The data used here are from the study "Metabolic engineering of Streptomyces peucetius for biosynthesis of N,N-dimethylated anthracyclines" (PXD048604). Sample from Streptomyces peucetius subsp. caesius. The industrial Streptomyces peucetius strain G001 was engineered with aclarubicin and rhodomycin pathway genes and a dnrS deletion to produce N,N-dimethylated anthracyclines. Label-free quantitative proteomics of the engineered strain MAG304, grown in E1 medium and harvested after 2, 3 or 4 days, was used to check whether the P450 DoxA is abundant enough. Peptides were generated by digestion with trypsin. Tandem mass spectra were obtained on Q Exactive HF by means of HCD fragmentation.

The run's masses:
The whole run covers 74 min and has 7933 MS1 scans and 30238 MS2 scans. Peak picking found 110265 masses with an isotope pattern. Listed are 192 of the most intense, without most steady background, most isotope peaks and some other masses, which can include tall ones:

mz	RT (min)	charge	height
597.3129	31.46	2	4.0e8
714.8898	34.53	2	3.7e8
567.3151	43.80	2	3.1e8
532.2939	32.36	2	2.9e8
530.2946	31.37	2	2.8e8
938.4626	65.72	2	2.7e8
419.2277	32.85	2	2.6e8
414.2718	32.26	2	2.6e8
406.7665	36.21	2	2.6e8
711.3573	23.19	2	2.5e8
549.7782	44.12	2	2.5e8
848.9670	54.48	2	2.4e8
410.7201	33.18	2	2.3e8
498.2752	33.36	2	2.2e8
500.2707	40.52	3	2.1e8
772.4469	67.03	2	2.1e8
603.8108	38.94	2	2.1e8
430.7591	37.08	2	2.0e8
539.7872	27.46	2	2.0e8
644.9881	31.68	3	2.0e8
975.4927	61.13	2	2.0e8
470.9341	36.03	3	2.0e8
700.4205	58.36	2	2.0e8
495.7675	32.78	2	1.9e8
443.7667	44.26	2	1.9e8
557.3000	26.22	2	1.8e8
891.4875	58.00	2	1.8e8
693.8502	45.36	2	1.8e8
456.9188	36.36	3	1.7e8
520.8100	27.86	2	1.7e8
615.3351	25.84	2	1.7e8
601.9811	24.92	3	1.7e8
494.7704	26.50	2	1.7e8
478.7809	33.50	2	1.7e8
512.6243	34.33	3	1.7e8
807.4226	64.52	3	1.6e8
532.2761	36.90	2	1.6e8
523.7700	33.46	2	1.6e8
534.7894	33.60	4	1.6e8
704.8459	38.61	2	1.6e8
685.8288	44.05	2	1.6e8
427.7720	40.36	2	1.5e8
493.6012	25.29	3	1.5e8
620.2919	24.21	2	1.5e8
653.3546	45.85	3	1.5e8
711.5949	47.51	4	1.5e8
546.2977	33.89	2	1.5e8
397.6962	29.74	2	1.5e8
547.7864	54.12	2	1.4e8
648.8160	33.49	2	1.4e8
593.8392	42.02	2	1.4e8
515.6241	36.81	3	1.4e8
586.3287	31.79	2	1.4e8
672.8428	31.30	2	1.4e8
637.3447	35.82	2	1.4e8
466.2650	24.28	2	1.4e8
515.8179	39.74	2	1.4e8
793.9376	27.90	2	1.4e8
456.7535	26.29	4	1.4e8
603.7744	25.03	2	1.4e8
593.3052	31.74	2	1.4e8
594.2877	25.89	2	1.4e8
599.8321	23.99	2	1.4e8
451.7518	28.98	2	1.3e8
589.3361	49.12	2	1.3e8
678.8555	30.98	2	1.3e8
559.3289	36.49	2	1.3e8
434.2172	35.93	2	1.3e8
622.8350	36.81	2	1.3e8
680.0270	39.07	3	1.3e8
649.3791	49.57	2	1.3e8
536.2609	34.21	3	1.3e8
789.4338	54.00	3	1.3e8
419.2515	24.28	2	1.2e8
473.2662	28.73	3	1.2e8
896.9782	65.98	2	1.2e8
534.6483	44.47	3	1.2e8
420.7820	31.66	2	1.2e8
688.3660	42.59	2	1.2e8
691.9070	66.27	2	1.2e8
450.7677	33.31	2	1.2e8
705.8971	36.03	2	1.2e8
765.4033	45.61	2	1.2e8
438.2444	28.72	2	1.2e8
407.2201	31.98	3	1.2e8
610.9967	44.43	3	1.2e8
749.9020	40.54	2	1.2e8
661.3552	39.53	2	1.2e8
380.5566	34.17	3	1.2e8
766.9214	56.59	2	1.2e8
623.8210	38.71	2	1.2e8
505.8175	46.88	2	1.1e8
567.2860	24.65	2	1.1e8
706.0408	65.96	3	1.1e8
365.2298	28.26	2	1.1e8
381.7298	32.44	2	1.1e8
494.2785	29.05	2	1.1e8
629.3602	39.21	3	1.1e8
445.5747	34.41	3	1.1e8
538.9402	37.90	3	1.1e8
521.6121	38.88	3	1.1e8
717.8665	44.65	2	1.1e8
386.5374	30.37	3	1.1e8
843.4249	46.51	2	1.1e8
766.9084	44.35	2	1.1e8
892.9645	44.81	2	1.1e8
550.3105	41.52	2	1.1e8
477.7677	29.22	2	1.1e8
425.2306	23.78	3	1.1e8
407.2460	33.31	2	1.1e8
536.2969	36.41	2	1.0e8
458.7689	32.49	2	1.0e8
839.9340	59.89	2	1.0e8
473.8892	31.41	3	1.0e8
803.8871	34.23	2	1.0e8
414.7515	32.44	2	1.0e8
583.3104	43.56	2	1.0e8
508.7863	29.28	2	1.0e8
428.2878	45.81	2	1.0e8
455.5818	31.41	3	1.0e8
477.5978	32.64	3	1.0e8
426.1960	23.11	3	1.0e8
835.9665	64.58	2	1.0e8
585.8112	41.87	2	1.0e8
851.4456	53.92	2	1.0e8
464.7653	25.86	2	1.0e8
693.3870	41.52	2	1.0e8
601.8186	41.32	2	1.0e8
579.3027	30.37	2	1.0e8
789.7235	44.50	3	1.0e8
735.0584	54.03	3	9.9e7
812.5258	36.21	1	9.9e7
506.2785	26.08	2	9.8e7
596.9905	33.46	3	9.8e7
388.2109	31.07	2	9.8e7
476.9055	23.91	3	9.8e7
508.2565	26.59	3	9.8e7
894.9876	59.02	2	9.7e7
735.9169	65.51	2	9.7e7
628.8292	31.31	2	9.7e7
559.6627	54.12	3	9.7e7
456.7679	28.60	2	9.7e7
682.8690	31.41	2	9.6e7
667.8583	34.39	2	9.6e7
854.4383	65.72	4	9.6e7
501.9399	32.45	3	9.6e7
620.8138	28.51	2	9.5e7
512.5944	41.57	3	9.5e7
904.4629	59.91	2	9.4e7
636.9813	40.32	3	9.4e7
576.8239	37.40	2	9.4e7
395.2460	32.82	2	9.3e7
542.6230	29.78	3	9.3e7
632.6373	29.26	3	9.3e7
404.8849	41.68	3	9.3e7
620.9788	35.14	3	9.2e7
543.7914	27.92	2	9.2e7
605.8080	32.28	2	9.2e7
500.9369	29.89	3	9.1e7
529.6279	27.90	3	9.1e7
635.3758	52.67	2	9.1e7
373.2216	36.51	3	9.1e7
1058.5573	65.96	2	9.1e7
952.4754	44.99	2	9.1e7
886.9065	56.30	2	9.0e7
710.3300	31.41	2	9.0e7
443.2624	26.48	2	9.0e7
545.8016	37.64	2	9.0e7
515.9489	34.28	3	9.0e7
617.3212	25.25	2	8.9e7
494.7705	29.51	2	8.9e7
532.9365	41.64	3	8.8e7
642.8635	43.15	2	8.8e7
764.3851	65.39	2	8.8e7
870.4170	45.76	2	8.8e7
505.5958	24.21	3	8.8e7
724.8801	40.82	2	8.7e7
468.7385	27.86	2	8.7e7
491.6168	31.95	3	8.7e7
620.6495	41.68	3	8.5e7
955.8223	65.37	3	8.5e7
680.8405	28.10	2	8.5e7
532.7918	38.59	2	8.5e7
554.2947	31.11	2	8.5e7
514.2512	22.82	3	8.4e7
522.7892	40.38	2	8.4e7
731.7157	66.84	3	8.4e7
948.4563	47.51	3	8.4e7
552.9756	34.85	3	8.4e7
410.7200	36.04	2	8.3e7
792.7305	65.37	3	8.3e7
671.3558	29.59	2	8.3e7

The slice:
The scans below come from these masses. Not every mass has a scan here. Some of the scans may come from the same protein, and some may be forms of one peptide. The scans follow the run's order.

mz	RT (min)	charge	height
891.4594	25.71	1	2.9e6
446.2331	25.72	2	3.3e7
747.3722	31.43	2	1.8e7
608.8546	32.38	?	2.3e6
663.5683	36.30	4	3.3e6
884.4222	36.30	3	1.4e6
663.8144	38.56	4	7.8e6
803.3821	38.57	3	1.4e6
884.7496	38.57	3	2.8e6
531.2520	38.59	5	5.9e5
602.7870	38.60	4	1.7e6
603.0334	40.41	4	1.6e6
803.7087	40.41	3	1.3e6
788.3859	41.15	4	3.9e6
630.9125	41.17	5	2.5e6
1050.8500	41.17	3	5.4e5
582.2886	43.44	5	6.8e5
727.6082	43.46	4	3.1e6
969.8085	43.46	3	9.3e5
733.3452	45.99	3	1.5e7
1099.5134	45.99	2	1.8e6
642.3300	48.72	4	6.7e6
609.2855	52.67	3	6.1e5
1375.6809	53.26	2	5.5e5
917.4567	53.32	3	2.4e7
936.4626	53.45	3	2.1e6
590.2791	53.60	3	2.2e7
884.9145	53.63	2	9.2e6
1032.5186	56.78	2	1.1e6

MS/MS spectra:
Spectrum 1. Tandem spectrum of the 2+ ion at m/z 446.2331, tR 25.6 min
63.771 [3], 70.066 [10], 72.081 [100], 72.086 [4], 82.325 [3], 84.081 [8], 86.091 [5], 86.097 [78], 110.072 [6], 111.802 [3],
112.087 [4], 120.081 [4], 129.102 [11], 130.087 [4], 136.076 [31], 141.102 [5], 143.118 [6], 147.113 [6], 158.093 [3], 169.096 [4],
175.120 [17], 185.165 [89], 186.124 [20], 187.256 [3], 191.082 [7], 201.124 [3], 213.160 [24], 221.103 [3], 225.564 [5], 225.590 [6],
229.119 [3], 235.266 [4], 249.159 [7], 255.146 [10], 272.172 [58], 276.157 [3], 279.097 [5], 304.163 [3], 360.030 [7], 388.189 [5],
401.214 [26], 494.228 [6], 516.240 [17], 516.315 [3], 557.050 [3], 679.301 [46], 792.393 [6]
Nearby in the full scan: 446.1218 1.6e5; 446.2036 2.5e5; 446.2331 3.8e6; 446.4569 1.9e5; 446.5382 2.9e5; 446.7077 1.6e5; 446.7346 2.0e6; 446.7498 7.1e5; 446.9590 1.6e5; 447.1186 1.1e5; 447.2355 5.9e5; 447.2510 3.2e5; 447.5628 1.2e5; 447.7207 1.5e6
Identified fragments: y(1)+ = 175.12, y(2)+ = 272.17, y(3)+ = 401.21, y(4)+ = 516.24, y(5)+ = 679.30, y(6)+ = 792.39, b(2)+ = 213.16, y(1)-NH3+ = 158.09, y(2)-NH3+ = 255.15, y(6)-NH3++ = 388.19, a(2)+ = 185.17, internal YD = 279.10, P immonium = 70.07, V immonium = 72.08, L/I immonium = 86.10, R-NH3 immonium = 112.09, Y immonium = 136.08
Likeliest peptide: VLYDEPR, probability 0.99
From: Methylmalonyl-CoA epimerase (mce, A0ABY6IBQ7)

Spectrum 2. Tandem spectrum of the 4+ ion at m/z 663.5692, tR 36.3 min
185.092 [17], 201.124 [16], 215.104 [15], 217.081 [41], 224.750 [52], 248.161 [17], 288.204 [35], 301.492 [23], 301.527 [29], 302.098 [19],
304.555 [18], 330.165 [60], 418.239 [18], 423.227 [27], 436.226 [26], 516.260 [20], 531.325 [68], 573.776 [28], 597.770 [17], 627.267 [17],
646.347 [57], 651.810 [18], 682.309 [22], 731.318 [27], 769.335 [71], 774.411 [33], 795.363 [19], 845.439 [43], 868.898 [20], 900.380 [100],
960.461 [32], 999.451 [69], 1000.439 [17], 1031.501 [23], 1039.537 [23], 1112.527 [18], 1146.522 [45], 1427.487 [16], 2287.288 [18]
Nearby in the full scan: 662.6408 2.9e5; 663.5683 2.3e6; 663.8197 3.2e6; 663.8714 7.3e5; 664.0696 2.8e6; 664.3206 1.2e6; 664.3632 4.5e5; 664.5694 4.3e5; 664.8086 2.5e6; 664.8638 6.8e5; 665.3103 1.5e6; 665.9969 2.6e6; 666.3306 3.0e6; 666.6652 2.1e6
Identified fragments: y(3)+ = 418.24, y(4)+ = 531.33, y(5)+ = 646.35, y(6)+ = 774.41, y(7)+ = 845.44, y(7)++ = 423.23, y(8)+ = 960.46, y(9)+ = 1031.50, y(9)++ = 516.26, y(10)+ = 1146.52, y(10)++ = 573.78, y(15)++ = 795.36, y(16)++ = 868.90, b(7)+ = 731.32, internal DAD = 302.10
Likeliest peptide: NGEGVHHIAFGTADVDADAQDIRDK, probability 0.90
From: Methylmalonyl-CoA epimerase (mce, A0ABY6IBQ7)

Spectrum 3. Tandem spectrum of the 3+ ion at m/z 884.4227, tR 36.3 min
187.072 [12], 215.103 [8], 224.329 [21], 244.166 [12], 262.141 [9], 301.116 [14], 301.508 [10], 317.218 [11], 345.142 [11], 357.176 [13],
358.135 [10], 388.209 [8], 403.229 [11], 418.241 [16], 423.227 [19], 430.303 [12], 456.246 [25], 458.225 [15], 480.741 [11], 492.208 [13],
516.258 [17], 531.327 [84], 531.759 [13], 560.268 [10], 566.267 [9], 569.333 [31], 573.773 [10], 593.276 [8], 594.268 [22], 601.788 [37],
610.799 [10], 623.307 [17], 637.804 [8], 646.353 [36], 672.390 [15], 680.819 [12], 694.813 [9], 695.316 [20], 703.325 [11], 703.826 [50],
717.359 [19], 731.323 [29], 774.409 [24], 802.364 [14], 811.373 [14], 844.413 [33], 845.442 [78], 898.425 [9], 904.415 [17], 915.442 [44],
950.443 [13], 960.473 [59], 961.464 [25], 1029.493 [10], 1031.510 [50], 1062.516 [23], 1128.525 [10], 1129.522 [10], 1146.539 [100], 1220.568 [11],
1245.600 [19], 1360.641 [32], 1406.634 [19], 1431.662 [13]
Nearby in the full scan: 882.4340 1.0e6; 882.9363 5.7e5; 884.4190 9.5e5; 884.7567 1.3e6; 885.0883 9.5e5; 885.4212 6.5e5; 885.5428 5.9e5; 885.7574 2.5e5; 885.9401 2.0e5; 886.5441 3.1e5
The same neutral mass as scan 2, in a different charge state and at about the same time. The peaks in common include that scan's y(6)+, y(7)+, y(7)++, y(8)+, y(9)+, y(9)++, y(10)+ and y(10)++.
Identified fragments: y(2)+ = 262.14, y(3)+ = 418.24, y(4)+ = 531.33, y(5)+ = 646.35, y(6)+ = 774.41, y(7)+ = 845.44, y(7)++ = 423.23, y(8)+ = 960.47, y(8)++ = 480.74, y(9)+ = 1031.51, y(9)++ = 516.26, y(10)+ = 1146.54, y(10)++ = 573.77, y(11)+ = 1245.60, y(11)++ = 623.31, y(12)+ = 1360.64, y(12)++ = 680.82, y(13)+ = 1431.66, y(17)++ = 904.42, y(19)++ = 1029.49, b(3)+ = 301.12, b(4)+ = 358.14, b(6)+ = 594.27, b(7)+ = 731.32, b(8)+ = 844.41, b(9)+ = 915.44, b(9)++ = 458.23, b(10)+ = 1062.52, b(10)++ = 531.76, b(11)++ = 560.27, b(12)+ = 1220.57, b(12)++ = 610.80, b(14)+ = 1406.63, b(14)++ = 703.83, y(10)-H2O+ = 1128.53, y(10)-NH3+ = 1129.52, b(9)-NH3+ = 898.43, b(12)-H2O++ = 601.79, b(13)-NH3++ = 637.80, b(14)-H2O++ = 694.81, b(14)-NH3++ = 695.32, b(16)-NH3++ = 802.36, a(6)+ = 566.27, a(7)+ = 703.33, internal GE = 187.07, internal DV = 215.10, internal GTAD = 345.14, internal QDI = 357.18, internal HHI = 388.21
Likeliest peptide: NGEGVHHIAFGTADVDADAQDIRDK, probability 0.99
From: Methylmalonyl-CoA epimerase (mce, A0ABY6IBQ7)

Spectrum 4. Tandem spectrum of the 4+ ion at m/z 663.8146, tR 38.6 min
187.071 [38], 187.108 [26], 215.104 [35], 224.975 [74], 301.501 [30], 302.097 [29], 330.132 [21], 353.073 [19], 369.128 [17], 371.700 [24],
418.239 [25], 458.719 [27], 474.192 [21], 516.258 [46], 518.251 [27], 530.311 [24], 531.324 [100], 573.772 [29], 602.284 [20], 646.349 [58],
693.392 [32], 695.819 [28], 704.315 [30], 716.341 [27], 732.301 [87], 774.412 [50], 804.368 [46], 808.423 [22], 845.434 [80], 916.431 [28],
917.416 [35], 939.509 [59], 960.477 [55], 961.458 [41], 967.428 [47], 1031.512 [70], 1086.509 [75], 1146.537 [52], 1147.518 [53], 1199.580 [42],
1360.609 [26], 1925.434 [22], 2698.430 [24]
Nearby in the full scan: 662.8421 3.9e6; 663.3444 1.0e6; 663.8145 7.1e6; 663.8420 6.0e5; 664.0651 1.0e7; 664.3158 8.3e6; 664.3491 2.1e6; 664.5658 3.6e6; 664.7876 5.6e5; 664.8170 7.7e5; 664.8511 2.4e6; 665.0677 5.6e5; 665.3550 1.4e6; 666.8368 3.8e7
Relative to scan 2, this peptide measures about 0.98 Da heavier. Shared peaks include that scan's y(5)+, y(6)+, y(7)+, y(8)+, y(9)+, y(9)++, y(10)+ and y(10)++. Shifted by that mass: scan 2's b(7)+ to 732.30.
Identified fragments: y(3)+ = 418.24, y(4)+ = 531.32, y(5)+ = 646.35, y(6)+ = 774.41, y(7)+ = 845.43, y(8)+ = 960.48, y(9)+ = 1031.51, y(9)++ = 516.26, y(10)+ = 1146.54, y(10)++ = 573.77, y(12)+ = 1360.61, y(13)++ = 716.34, b(3)+ = 302.10, b(7)+ = 732.30, b(9)+ = 916.43, b(9)++ = 458.72, b(14)++ = 704.32, b(12)-H2O++ = 602.28, internal GE = 187.07, internal DV-CO = 187.11, internal DV = 215.10
Likeliest peptide: N[Deamidated]GEGVHHIAFGTADVDADAQDIRDK, probability 0.98
From: Methylmalonyl-CoA epimerase (mce, A0ABY6IBQ7)

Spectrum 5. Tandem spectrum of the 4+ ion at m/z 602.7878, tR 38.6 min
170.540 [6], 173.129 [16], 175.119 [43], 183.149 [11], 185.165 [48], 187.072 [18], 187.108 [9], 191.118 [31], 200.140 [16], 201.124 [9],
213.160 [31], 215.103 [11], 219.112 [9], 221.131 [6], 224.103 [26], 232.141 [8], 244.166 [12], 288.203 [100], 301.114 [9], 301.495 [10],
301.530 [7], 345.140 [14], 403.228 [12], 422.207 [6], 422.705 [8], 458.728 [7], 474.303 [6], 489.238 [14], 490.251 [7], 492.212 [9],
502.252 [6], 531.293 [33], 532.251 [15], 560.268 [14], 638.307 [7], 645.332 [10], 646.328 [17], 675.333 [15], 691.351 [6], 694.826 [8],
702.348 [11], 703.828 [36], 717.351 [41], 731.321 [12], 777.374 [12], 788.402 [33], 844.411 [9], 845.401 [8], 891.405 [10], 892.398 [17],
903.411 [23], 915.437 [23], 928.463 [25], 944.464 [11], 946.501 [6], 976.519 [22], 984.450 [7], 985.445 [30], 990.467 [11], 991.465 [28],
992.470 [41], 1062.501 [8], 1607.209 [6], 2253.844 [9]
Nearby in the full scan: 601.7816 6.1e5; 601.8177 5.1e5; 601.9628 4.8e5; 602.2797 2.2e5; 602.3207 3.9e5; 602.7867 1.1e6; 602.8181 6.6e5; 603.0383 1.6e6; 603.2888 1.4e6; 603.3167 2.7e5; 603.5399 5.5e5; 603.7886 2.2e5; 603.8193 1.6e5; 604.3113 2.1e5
Against scan 3, this peptide measures about 243.12 Da lighter. Recurring here: scan 3's b(3)+, b(7)+, b(8)+, b(9)+, b(10)+, b(11)++ and b(14)++. Moved by the same mass: scan 3's y(3)+ to 175.12 (y(1)+ here), y(4)+ to 288.20 (y(2)+ here), y(5)+ to 403.23 (y(3)+ here), y(6)+ to 531.29 (y(4)+ here), y(8)+ to 717.35 (y(6)+ here).
Identified fragments: y(1)+ = 175.12, y(2)+ = 288.20, y(3)+ = 403.23, y(4)+ = 531.29, y(6)+ = 717.35, y(7)+ = 788.40, y(8)+ = 903.41, b(3)+ = 301.11, b(7)+ = 731.32, b(8)+ = 844.41, b(8)++ = 422.71, b(9)+ = 915.44, b(10)+ = 1062.50, b(11)++ = 560.27, b(14)++ = 703.83, y(9)-NH3+ = 985.45, b(14)-H2O++ = 694.83, internal GE = 187.07, internal DV-CO = 187.11, internal AF-CO = 191.12, internal DV = 215.10, internal AF = 219.11, internal GTAD = 345.14
Likeliest peptide: NGEGVHHIAFGTADVDADAQDIR, probability 0.99
From: Methylmalonyl-CoA epimerase (mce, A0ABY6IBQ7)

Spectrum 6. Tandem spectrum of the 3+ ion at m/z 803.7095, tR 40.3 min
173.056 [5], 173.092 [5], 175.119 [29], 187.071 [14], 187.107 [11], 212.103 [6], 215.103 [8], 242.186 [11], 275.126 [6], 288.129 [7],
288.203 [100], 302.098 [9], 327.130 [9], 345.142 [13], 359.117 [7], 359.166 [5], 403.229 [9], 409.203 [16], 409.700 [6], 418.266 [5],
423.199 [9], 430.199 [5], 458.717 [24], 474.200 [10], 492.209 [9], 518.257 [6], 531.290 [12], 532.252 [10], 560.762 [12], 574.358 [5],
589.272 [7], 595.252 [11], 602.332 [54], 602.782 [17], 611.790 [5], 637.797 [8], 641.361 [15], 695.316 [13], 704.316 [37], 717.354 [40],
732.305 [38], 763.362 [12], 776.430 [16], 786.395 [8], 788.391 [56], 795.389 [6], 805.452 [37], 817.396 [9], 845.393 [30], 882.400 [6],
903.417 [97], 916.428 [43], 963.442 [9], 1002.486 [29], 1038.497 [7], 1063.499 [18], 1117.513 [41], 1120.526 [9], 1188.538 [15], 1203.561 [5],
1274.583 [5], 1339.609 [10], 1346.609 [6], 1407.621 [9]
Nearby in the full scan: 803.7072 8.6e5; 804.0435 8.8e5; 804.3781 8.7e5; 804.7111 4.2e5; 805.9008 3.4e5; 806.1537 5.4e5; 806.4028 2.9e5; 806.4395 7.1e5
Against scan 5, the neutral mass is about 0.98 Da heavier. The peaks in common include scan 5's y(1)+, y(2)+, y(3)+, y(4)+, y(6)+, y(7)+ and y(8)+. Moved by the same mass, divided by the ion's charge: that scan's b(3)+ to 302.10, b(7)+ to 732.31, b(8)+ to 845.39, b(8)++ to 423.20, b(9)+ to 916.43.
Identified fragments: y(1)+ = 175.12, y(2)+ = 288.20, y(3)+ = 403.23, y(4)+ = 531.29, y(5)+ = 602.33, y(6)+ = 717.35, y(7)+ = 788.39, y(8)+ = 903.42, y(9)+ = 1002.49, y(10)+ = 1117.51, y(11)+ = 1188.54, y(13)+ = 1346.61, b(2)+ = 173.06, b(3)+ = 302.10, b(4)+ = 359.12, b(6)+ = 595.25, b(7)+ = 732.31, b(8)+ = 845.39, b(8)++ = 423.20, b(9)+ = 916.43, b(9)++ = 458.72, b(10)+ = 1063.50, b(10)++ = 532.25, b(11)+ = 1120.53, b(11)++ = 560.76, b(14)+ = 1407.62, b(14)++ = 704.32, b(12)-H2O+ = 1203.56, b(13)-H2O+ = 1274.58, b(13)-H2O++ = 637.80, b(14)-H2O++ = 695.32, a(8)+ = 817.40, internal TA = 173.09, internal GE = 187.07, internal DV-CO = 187.11, internal DV = 215.10, internal HH = 275.13, internal GTAD = 345.14
Likeliest peptide: N[Deamidated]GEGVHHIAFGTADVDADAQDIR, probability 0.98
From: Methylmalonyl-CoA epimerase (mce, A0ABY6IBQ7)

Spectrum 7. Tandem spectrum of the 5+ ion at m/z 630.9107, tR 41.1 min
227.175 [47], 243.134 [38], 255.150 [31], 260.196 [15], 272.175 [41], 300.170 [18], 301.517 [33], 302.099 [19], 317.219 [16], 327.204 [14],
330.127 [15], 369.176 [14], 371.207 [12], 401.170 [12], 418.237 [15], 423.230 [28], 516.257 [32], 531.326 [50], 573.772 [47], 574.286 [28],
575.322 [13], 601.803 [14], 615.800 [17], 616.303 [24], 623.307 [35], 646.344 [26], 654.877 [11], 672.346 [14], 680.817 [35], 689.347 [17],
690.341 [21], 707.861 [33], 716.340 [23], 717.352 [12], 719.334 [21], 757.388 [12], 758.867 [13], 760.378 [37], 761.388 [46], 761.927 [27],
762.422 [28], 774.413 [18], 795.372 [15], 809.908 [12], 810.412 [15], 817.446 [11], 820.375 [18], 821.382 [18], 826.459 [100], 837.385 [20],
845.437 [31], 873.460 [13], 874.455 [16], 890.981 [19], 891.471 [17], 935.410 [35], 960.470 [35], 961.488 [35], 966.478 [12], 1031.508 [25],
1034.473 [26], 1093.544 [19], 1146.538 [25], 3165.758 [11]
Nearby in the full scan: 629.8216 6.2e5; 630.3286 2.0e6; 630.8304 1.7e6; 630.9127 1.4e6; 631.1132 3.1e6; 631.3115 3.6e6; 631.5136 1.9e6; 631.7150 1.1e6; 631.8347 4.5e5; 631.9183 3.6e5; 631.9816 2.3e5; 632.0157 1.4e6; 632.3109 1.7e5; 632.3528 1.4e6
Relative to scan 4, this peptide measures about 498.29 Da heavier. The peaks in common include scan 4's y(6)+, y(7)+, y(8)+, y(9)+, y(9)++, y(10)+, y(10)++ and y(13)++. Shifted by that mass, divided by the ion's charge: that scan's b(9)++ to 707.86 (b(13)++ here).
Identified fragments: y(3)+ = 418.24, y(4)+ = 531.33, y(5)+ = 646.34, y(6)+ = 774.41, y(7)+ = 845.44, y(7)++ = 423.23, y(8)+ = 960.47, y(9)+ = 1031.51, y(9)++ = 516.26, y(10)+ = 1146.54, y(10)++ = 573.77, y(11)++ = 623.31, y(12)++ = 680.82, y(13)++ = 716.34, y(15)++ = 795.37, b(2)+ = 300.17, b(3)+ = 371.21, b(10)+ = 1093.54, b(11)++ = 615.80, b(12)++ = 672.35, b(13)++ = 707.86, b(15)++ = 809.91, y(6)-NH3+ = 757.39, a(2)+ = 272.18, internal N[Deamidated]GE = 302.10, internal DVD = 330.13, b(11)++ isotope = 616.30, b(15)++ isotope = 810.41
Likeliest peptide: WLAKN[Deamidated]GEGVHHIAFGTADVDADAQDIRDK, probability 0.85
From: Methylmalonyl-CoA epimerase (mce, A0ABY6IBQ7)

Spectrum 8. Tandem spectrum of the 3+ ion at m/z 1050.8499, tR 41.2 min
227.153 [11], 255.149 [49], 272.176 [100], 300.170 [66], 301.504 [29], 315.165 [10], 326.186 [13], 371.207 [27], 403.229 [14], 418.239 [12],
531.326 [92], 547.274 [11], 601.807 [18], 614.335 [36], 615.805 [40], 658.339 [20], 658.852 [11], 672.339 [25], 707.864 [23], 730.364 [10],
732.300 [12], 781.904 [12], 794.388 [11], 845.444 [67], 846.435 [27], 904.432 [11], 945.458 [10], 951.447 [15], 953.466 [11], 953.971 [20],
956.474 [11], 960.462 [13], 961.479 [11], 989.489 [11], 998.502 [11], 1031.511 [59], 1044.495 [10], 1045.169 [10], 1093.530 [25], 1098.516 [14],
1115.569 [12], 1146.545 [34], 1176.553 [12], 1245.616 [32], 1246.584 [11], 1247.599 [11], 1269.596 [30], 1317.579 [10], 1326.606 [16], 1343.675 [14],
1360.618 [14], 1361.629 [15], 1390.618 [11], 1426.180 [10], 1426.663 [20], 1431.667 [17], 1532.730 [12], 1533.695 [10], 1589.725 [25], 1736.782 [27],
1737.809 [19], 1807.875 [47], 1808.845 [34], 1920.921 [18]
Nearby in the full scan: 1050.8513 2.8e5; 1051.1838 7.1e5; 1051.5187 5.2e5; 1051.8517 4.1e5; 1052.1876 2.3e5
Same neutral mass and time as scan 7, whose b(12)++, b(13)++, y(3)+, y(4)+, y(7)+, y(8)+, y(9)+ and y(10)+ are here too. So this is probably the same peptide, though this scan can't settle it alone.
Identified fragments: no assignments
Likeliest peptide: none found

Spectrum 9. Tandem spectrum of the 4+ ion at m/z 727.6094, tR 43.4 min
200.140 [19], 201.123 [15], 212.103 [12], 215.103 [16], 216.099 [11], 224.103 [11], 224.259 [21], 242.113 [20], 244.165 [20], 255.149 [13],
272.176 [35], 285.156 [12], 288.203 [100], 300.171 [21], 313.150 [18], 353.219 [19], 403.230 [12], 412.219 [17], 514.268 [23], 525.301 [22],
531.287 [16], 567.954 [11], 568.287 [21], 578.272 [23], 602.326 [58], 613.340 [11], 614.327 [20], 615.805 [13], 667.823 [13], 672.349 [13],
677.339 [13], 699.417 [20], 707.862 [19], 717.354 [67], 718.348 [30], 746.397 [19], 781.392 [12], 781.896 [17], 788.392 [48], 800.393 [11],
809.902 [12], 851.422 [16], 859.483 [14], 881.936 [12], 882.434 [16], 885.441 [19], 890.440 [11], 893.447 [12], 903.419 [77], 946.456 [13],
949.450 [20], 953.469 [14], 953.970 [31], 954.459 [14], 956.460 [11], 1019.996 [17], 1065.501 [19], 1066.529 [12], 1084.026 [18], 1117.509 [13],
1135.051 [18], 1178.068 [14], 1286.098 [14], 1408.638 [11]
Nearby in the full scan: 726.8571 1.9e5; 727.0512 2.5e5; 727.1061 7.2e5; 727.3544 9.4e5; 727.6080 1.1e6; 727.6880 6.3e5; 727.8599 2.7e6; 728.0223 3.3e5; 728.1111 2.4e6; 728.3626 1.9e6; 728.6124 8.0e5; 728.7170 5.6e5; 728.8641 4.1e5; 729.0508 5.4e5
Compared with scan 7, the neutral mass is about 243.11 Da lighter. The peaks in common include scan 7's b(2)+, b(11)++, b(12)++, b(13)++ and b(15)++. Shifted by that mass: that scan's y(5)+ to 403.23 (y(3)+ here), y(7)+ to 602.33 (y(5)+ here), y(8)+ to 717.35 (y(6)+ here), y(9)+ to 788.39 (y(7)+ here), y(10)+ to 903.42 (y(8)+ here).
Identified fragments: y(2)+ = 288.20, y(3)+ = 403.23, y(4)+ = 531.29, y(5)+ = 602.33, y(6)+ = 717.35, y(7)+ = 788.39, y(8)+ = 903.42, y(10)+ = 1117.51, b(2)+ = 300.17, b(5)+ = 614.33, b(7)+ = 800.39, b(11)++ = 615.81, b(12)++ = 672.35, b(13)++ = 707.86, b(14)++ = 781.39, b(15)++ = 809.90, b(18)++ = 953.47, y(4)-NH3+ = 514.27, b(16)-H2O++ = 851.42, a(2)+ = 272.18, internal AK = 200.14, internal DV = 215.10, b(14)++ isotope = 781.90, b(18)++ isotope = 953.97
Likeliest peptide: WLAKN[Deamidated]GEGVHHIAFGTADVDADAQDIR, probability 0.90
From: Methylmalonyl-CoA epimerase (mce, A0ABY6IBQ7)

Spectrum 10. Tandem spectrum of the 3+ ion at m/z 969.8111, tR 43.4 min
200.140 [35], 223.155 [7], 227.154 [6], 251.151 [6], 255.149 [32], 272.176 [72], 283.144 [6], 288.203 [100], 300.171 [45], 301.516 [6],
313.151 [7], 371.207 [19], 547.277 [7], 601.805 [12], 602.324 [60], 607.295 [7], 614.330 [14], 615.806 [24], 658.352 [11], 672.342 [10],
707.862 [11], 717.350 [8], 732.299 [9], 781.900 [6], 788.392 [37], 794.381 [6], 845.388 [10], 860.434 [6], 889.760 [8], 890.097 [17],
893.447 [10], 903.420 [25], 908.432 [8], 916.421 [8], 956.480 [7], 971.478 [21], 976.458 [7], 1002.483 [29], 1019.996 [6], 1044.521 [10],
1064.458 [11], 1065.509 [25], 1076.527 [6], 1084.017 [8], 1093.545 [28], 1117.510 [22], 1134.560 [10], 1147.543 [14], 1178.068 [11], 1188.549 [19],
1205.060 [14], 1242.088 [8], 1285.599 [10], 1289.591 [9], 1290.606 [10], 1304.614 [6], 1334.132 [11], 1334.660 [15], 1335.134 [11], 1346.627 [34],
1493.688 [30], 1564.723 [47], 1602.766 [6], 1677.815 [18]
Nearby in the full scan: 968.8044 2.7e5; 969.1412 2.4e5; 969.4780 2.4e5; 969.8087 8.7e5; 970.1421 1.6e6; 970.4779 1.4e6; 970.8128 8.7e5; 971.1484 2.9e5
The same neutral mass as scan 9, at another charge and at about the same time. The peaks in common include scan 9's b(12)++, b(13)++, y(2)+, y(5)+, y(6)+, y(7)+, y(8)+ and y(10)+.
Identified fragments: y(2)+ = 288.20, y(5)+ = 602.32, y(6)+ = 717.35, y(7)+ = 788.39, y(8)+ = 903.42, y(9)+ = 1002.48, y(10)+ = 1117.51, y(11)+ = 1188.55, y(12)+ = 1289.59, y(13)+ = 1346.63, y(14)+ = 1493.69, y(15)+ = 1564.72, y(16)+ = 1677.82, y(18)++ = 976.46, y(22)++ = 1147.54, y(23)++ = 1205.06, y(25)++ = 1304.61, b(2)+ = 300.17, b(3)+ = 371.21, b(5)+ = 614.33, b(9)+ = 956.48, b(10)+ = 1093.55, b(10)++ = 547.28, b(11)++ = 615.81, b(12)++ = 672.34, b(13)++ = 707.86, b(16)++ = 860.43, b(10)-NH3+ = 1076.53, b(11)-NH3++ = 607.30, a(2)+ = 272.18, internal AK = 200.14, internal HI-CO = 223.16, internal HI = 251.15, y(12)+ isotope = 1290.61
Likeliest peptide: WLAKN[Deamidated]GEGVHHIAFGTADVDADAQDIR, probability 0.99
From: Methylmalonyl-CoA epimerase (mce, A0ABY6IBQ7)

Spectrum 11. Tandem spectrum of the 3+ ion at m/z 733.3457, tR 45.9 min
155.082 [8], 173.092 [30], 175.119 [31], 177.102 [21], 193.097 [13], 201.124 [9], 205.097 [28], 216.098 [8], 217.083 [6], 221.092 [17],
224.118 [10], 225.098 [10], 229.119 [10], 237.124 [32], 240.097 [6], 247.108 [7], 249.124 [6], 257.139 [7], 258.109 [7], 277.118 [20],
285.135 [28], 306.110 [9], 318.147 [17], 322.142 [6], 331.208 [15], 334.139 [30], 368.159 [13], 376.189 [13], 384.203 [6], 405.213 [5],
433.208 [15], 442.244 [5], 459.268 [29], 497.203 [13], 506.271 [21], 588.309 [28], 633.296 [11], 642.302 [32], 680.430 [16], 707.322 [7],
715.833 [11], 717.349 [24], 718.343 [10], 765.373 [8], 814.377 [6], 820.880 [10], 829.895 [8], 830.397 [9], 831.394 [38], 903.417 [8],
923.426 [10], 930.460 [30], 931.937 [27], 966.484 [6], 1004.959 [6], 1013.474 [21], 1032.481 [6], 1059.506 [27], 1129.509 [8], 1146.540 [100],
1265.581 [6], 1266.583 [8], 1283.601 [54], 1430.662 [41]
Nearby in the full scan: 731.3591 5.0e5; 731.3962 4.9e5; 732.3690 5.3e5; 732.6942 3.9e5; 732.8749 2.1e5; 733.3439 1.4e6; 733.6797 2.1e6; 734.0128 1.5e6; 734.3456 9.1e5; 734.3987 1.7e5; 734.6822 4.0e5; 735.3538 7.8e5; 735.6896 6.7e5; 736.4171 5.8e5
Identified fragments: y(1)+ = 175.12, y(3)+ = 331.21, y(4)+ = 459.27, y(5)+ = 588.31, y(6)+ = 717.35, y(7)+ = 831.39, y(8)+ = 930.46, y(9)+ = 1059.51, y(10)+ = 1146.54, y(11)+ = 1283.60, y(11)++ = 642.30, y(12)+ = 1430.66, y(12)++ = 715.83, y(13)++ = 765.37, y(14)++ = 829.90, y(15)++ = 903.42, y(16)++ = 931.94, y(17)++ = 1013.47, b(2)+ = 173.09, y(4)-NH3+ = 442.24, y(7)-NH3+ = 814.38, y(10)-NH3+ = 1129.51, y(11)-H2O+ = 1265.58, y(11)-NH3+ = 1266.58, y(11)-H2O++ = 633.30, y(12)-NH3++ = 707.32, y(14)-H2O++ = 820.88, y(16)-NH3++ = 923.43, y(17)-NH3++ = 1004.96, b(2)-H2O+ = 155.08, b(3)-H2O+ = 318.15, internal GF-CO = 177.10, internal YG-CO = 193.10, internal EV-CO = 201.12, internal GF = 205.10, internal SE = 217.08, internal YG = 221.09, internal HS = 225.10, internal EV = 229.12, internal EQ-H2O = 240.10, internal FE-CO = 249.12, internal FH-CO = 257.14, internal EQ = 258.11, internal FE = 277.12, internal FH = 285.14, internal TYG = 322.14, internal GFE = 334.14, internal YGF = 368.16, internal FEV = 376.19, internal VFH = 384.20, internal GFEV = 433.21, internal YGFE = 497.20, y(14)++ isotope = 830.40
Likeliest peptide: ATYGFEVFHSEVNEEQGVR, probability 0.99
From: Methylmalonyl-CoA epimerase (mce, A0ABY6IBQ7)

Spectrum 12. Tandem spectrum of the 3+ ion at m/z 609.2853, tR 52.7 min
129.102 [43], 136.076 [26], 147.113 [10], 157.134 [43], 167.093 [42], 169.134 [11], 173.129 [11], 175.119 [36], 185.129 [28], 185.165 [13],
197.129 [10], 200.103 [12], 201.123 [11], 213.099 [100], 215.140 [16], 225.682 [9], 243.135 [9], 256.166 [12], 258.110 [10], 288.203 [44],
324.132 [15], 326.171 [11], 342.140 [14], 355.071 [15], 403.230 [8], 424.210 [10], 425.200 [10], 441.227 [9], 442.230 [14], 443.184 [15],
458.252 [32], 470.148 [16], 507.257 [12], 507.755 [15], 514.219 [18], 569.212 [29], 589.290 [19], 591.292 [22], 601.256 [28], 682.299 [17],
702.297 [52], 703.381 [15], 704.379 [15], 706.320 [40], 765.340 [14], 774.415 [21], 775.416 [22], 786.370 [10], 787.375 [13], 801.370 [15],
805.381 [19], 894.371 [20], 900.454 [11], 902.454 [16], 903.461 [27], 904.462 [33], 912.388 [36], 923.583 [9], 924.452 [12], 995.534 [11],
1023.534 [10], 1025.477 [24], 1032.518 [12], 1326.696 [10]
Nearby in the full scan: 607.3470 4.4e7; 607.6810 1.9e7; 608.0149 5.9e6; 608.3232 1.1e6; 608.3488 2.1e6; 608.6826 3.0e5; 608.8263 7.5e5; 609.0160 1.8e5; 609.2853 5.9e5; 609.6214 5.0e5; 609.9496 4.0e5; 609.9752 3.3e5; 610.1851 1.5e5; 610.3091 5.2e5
Identified fragments: y(1)+ = 213.10, y(2)+ = 342.14, y(3)+ = 443.18, y(4)+ = 514.22, y(5)+ = 601.26, y(6)+ = 702.30, y(7)+ = 801.37, b(4)+ = 470.15, b(5)+ = 569.21, b(6)+ = 682.30, b(8)+ = 912.39, b(9)+ = 1025.48, y(2)-H2O+ = 324.13, b(7)-H2O+ = 765.34, b(8)-H2O+ = 894.37
Likeliest peptide: DC[Carbamidomethyl]HGVLTELVTSATEH[Carbamidomethyl], probability 0.75
From: Methylmalonyl-CoA epimerase (mce, A0ABY6IBQ7), if the peptide is right

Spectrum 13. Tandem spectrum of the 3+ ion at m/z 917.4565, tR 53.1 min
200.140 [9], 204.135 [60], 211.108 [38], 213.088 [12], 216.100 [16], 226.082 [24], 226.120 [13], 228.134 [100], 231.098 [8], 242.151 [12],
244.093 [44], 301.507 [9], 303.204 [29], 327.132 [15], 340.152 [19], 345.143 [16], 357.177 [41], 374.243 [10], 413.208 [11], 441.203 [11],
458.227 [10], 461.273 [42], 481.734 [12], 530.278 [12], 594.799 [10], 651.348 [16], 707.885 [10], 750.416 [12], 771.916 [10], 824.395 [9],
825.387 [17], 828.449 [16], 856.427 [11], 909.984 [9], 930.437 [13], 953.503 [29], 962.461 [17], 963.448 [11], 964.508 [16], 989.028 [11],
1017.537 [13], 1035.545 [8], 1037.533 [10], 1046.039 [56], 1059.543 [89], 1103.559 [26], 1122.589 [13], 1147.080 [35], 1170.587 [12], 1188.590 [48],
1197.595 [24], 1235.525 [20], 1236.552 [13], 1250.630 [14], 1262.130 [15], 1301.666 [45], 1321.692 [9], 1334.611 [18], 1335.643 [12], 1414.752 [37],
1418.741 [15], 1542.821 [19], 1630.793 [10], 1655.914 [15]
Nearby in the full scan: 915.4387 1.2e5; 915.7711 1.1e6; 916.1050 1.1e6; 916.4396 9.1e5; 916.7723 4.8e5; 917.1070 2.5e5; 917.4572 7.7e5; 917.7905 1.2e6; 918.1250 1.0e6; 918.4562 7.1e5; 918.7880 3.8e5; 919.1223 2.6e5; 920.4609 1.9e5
Identified fragments: y(2)+ = 204.14, y(3)+ = 303.20, y(4)+ = 374.24, y(5)+ = 461.27, y(10)+ = 1059.54, y(10)++ = 530.28, y(11)+ = 1188.59, y(11)++ = 594.80, y(12)+ = 1301.67, y(12)++ = 651.35, y(13)+ = 1414.75, y(13)++ = 707.89, y(14)+ = 1542.82, y(14)++ = 771.92, y(15)+ = 1655.91, y(15)++ = 828.45, y(16)++ = 909.98, y(17)++ = 953.50, y(18)++ = 989.03, y(19)++ = 1017.54, y(20)++ = 1046.04, y(21)++ = 1103.56, y(22)++ = 1147.08, y(23)++ = 1197.60, y(24)++ = 1262.13, b(2)+ = 228.13, b(3)+ = 357.18, b(4)+ = 458.23, y(11)-H2O+ = 1170.59, y(20)-NH3++ = 1037.53, b(2)-NH3+ = 211.11, b(3)-NH3+ = 340.15, b(4)-NH3+ = 441.20, a(2)+ = 200.14, internal ET-H2O = 213.09, internal GAS = 216.10, internal NE-H2O = 226.08, internal ET = 231.10, internal LQ = 242.15, internal NE = 244.09, internal NET-H2O = 327.13, internal NET = 345.14
Likeliest peptide: INETSDGGASYLQLLEPTREDSAVGK, probability 0.99
From: Methylmalonyl-CoA epimerase (mce, A0ABY6IBQ7)

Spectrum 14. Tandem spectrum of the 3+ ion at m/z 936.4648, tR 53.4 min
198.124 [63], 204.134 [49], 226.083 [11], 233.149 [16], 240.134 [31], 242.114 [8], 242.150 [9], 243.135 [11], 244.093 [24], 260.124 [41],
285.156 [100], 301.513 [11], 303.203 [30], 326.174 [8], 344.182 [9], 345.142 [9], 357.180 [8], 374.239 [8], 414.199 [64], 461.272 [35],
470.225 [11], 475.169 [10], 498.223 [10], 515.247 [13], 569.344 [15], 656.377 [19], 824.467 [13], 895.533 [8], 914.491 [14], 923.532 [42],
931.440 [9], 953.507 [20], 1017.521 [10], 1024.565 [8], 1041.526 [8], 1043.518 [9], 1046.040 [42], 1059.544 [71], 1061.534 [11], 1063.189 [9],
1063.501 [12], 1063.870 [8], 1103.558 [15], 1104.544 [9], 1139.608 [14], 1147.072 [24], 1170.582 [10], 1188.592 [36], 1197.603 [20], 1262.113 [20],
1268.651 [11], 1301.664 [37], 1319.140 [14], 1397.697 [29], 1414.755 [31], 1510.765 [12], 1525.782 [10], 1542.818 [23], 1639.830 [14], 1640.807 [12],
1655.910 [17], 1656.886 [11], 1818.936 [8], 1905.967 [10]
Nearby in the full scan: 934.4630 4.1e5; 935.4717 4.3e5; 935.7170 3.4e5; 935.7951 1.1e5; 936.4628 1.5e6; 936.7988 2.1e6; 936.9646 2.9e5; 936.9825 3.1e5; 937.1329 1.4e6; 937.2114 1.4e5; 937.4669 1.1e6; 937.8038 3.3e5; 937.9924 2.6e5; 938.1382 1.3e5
Compared with scan 13, this peptide measures about 57.02 Da heavier. Shared peaks include that scan's y(15)+, y(17)++, y(19)++, y(20)++, y(21)++, y(22)++, y(23)++ and y(24)++. Shifted by that mass: that scan's b(2)+ to 285.16, b(3)+ to 414.20, b(4)+ to 515.25.
Identified fragments: y(2)+ = 204.13, y(3)+ = 303.20, y(4)+ = 374.24, y(5)+ = 461.27, y(10)+ = 1059.54, y(11)+ = 1188.59, y(12)+ = 1301.66, y(13)+ = 1414.76, y(14)+ = 1542.82, y(15)+ = 1655.91, y(16)+ = 1818.94, y(17)+ = 1905.97, y(17)++ = 953.51, y(19)++ = 1017.52, y(20)++ = 1046.04, y(21)++ = 1103.56, y(22)++ = 1147.07, y(23)++ = 1197.60, y(24)++ = 1262.11, y(25)++ = 1319.14, b(2)+ = 285.16, b(3)+ = 414.20, b(4)+ = 515.25, y(10)-H2O+ = 1041.53, y(11)-H2O+ = 1170.58, y(14)-NH3+ = 1525.78, b(4)-NH3+ = 498.22, b(19)-NH3++ = 1043.52, internal NE-H2O = 226.08, internal LQ = 242.15, internal LE = 243.14, internal NE = 244.09, internal NET = 345.14
Likeliest peptide: [Carbamidomethyl]-INETSDGGASYLQLLEPTREDSAVGK, probability 0.85
From: Methylmalonyl-CoA epimerase (mce, A0ABY6IBQ7)

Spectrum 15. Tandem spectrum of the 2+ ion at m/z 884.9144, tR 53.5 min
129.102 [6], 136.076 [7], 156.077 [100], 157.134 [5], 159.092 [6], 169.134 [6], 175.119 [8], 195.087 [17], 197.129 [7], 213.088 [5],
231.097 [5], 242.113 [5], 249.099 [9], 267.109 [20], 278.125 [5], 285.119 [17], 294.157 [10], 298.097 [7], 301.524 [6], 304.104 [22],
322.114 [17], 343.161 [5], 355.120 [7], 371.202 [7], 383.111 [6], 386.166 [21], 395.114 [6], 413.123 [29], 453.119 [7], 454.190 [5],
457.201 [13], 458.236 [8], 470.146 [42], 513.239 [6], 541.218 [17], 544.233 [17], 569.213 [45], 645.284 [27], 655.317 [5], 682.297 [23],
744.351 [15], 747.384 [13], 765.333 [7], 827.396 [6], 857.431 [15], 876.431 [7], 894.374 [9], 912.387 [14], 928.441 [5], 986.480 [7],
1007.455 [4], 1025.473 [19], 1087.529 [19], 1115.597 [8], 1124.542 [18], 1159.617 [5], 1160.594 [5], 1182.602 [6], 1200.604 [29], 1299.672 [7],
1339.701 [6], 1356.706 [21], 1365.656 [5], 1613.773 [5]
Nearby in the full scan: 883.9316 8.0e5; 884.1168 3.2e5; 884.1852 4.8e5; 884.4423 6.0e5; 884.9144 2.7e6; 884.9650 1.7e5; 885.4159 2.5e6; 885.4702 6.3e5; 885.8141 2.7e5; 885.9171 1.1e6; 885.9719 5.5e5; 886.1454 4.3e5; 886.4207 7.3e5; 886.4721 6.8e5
Identified fragments: y(1)+ = 156.08, y(2)+ = 285.12, y(3)+ = 386.17, y(4)+ = 457.20, y(5)+ = 544.23, y(6)+ = 645.28, y(7)+ = 744.35, y(8)+ = 857.43, y(9)+ = 986.48, y(10)+ = 1087.53, y(11)+ = 1200.60, y(12)+ = 1299.67, y(13)+ = 1356.71, y(14)++ = 747.38, y(15)++ = 827.40, b(3)+ = 413.12, b(4)+ = 470.15, b(5)+ = 569.21, b(6)+ = 682.30, b(8)+ = 912.39, b(9)+ = 1025.47, b(9)++ = 513.24, b(10)+ = 1124.54, y(2)-H2O+ = 267.11, y(11)-H2O+ = 1182.60, b(3)-H2O+ = 395.11, b(7)-H2O+ = 765.33, b(8)-H2O+ = 894.37, b(9)-H2O+ = 1007.46, b(13)-H2O+ = 1365.66, a(5)+ = 541.22, internal HG = 195.09, internal TE-H2O = 213.09, internal TE = 231.10, internal HGV = 294.16, internal C[Carbamidomethyl]H = 298.10, internal C[Carbamidomethyl]HG = 355.12
Likeliest peptide: DC[Carbamidomethyl]HGVLTELVTSATEH, probability 0.99
From: Methylmalonyl-CoA epimerase (mce, A0ABY6IBQ7)

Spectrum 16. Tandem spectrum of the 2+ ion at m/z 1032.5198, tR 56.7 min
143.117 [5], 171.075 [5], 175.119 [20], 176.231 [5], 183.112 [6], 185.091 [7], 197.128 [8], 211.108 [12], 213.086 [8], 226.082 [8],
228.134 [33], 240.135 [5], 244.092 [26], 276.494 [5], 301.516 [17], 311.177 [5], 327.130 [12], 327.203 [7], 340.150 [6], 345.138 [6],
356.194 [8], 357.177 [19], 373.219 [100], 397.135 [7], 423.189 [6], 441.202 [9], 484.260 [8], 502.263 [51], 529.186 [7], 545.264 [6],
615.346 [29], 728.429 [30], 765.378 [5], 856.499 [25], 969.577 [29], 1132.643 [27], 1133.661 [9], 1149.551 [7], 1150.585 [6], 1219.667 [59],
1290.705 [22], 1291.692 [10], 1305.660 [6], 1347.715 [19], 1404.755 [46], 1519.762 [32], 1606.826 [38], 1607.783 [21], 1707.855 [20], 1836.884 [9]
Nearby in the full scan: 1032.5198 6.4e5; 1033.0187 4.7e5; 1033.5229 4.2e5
Relative to scan 13, the neutral mass is about 686.32 Da lighter. The peaks in common include scan 13's b(2)+ and b(3)+. Moved by the same mass: that scan's y(10)+ to 373.22 (y(3)+ here), y(11)+ to 502.26 (y(4)+ here), y(12)+ to 615.35 (y(5)+ here), y(13)+ to 728.43 (y(6)+ here), y(14)+ to 856.50 (y(7)+ here).
Identified fragments: y(1)+ = 175.12, y(3)+ = 373.22, y(4)+ = 502.26, y(5)+ = 615.35, y(6)+ = 728.43, y(7)+ = 856.50, y(8)+ = 969.58, y(9)+ = 1132.64, y(10)+ = 1219.67, y(11)+ = 1290.71, y(12)+ = 1347.72, y(13)+ = 1404.76, y(14)+ = 1519.76, y(15)+ = 1606.83, y(16)+ = 1707.86, y(17)+ = 1836.88, b(2)+ = 228.13, b(3)+ = 357.18, b(5)+ = 545.26, y(3)-NH3+ = 356.19, y(4)-H2O+ = 484.26, b(2)-NH3+ = 211.11, b(3)-NH3+ = 340.15, b(4)-NH3+ = 441.20, internal NE-H2O = 226.08, internal NE = 244.09, internal NET-H2O = 327.13, internal NET = 345.14
Likeliest peptide: INETSDGGASYLQLLEPTR, probability 0.99
From: Methylmalonyl-CoA epimerase (mce, A0ABY6IBQ7)

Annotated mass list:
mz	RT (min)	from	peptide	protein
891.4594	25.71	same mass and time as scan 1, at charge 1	VLYDEPR	mce
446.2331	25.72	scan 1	VLYDEPR	mce
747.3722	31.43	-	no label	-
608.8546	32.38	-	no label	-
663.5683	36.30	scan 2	NGEGVHHIAFGTADVDADAQDIRDK	mce
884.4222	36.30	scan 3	NGEGVHHIAFGTADVDADAQDIRDK	mce
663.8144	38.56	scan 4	N[Deamidated]GEGVHHIAFGTADVDADAQDIRDK	mce
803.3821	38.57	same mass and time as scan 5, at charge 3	NGEGVHHIAFGTADVDADAQDIR	mce
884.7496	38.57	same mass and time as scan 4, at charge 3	N[Deamidated]GEGVHHIAFGTADVDADAQDIRDK	mce
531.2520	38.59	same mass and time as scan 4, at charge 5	N[Deamidated]GEGVHHIAFGTADVDADAQDIRDK	mce
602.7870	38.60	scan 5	NGEGVHHIAFGTADVDADAQDIR	mce
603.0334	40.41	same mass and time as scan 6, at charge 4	N[Deamidated]GEGVHHIAFGTADVDADAQDIR	mce
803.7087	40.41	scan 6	N[Deamidated]GEGVHHIAFGTADVDADAQDIR	mce
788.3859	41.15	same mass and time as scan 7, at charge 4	WLAKN[Deamidated]GEGVHHIAFGTADVDADAQDIRDK	mce
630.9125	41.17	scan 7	WLAKN[Deamidated]GEGVHHIAFGTADVDADAQDIRDK	mce
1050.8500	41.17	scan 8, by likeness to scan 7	WLAKN[Deamidated]GEGVHHIAFGTADVDADAQDIRDK	mce
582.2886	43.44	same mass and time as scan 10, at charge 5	WLAKN[Deamidated]GEGVHHIAFGTADVDADAQDIR	mce
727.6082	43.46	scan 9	WLAKN[Deamidated]GEGVHHIAFGTADVDADAQDIR	mce
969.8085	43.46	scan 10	WLAKN[Deamidated]GEGVHHIAFGTADVDADAQDIR	mce
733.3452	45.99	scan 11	ATYGFEVFHSEVNEEQGVR	mce
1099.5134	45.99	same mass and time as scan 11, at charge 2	ATYGFEVFHSEVNEEQGVR	mce
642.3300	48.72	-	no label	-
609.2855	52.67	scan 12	DC[Carbamidomethyl]HGVLTELVTSATEH[Carbamidomethyl] (uncertain)	mce, if the peptide is right
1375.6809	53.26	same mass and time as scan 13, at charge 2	INETSDGGASYLQLLEPTREDSAVGK	mce
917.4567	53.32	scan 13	INETSDGGASYLQLLEPTREDSAVGK	mce
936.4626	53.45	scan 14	[Carbamidomethyl]-INETSDGGASYLQLLEPTREDSAVGK	mce
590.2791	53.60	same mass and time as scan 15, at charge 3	DC[Carbamidomethyl]HGVLTELVTSATEH	mce
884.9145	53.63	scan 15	DC[Carbamidomethyl]HGVLTELVTSATEH	mce
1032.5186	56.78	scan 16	INETSDGGASYLQLLEPTR	mce

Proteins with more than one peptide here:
- Scans 1, 2, 3, 4, 5, 6, 7, 9, 10, 11, 13, 14, 15 and 16: 9 peptides of Methylmalonyl-CoA epimerase (mce, A0ABY6IBQ7). These scans cover residues 24-42, 48-102, 106-112 and 127-142 of its 142 residues. Scan 12 may belong here too.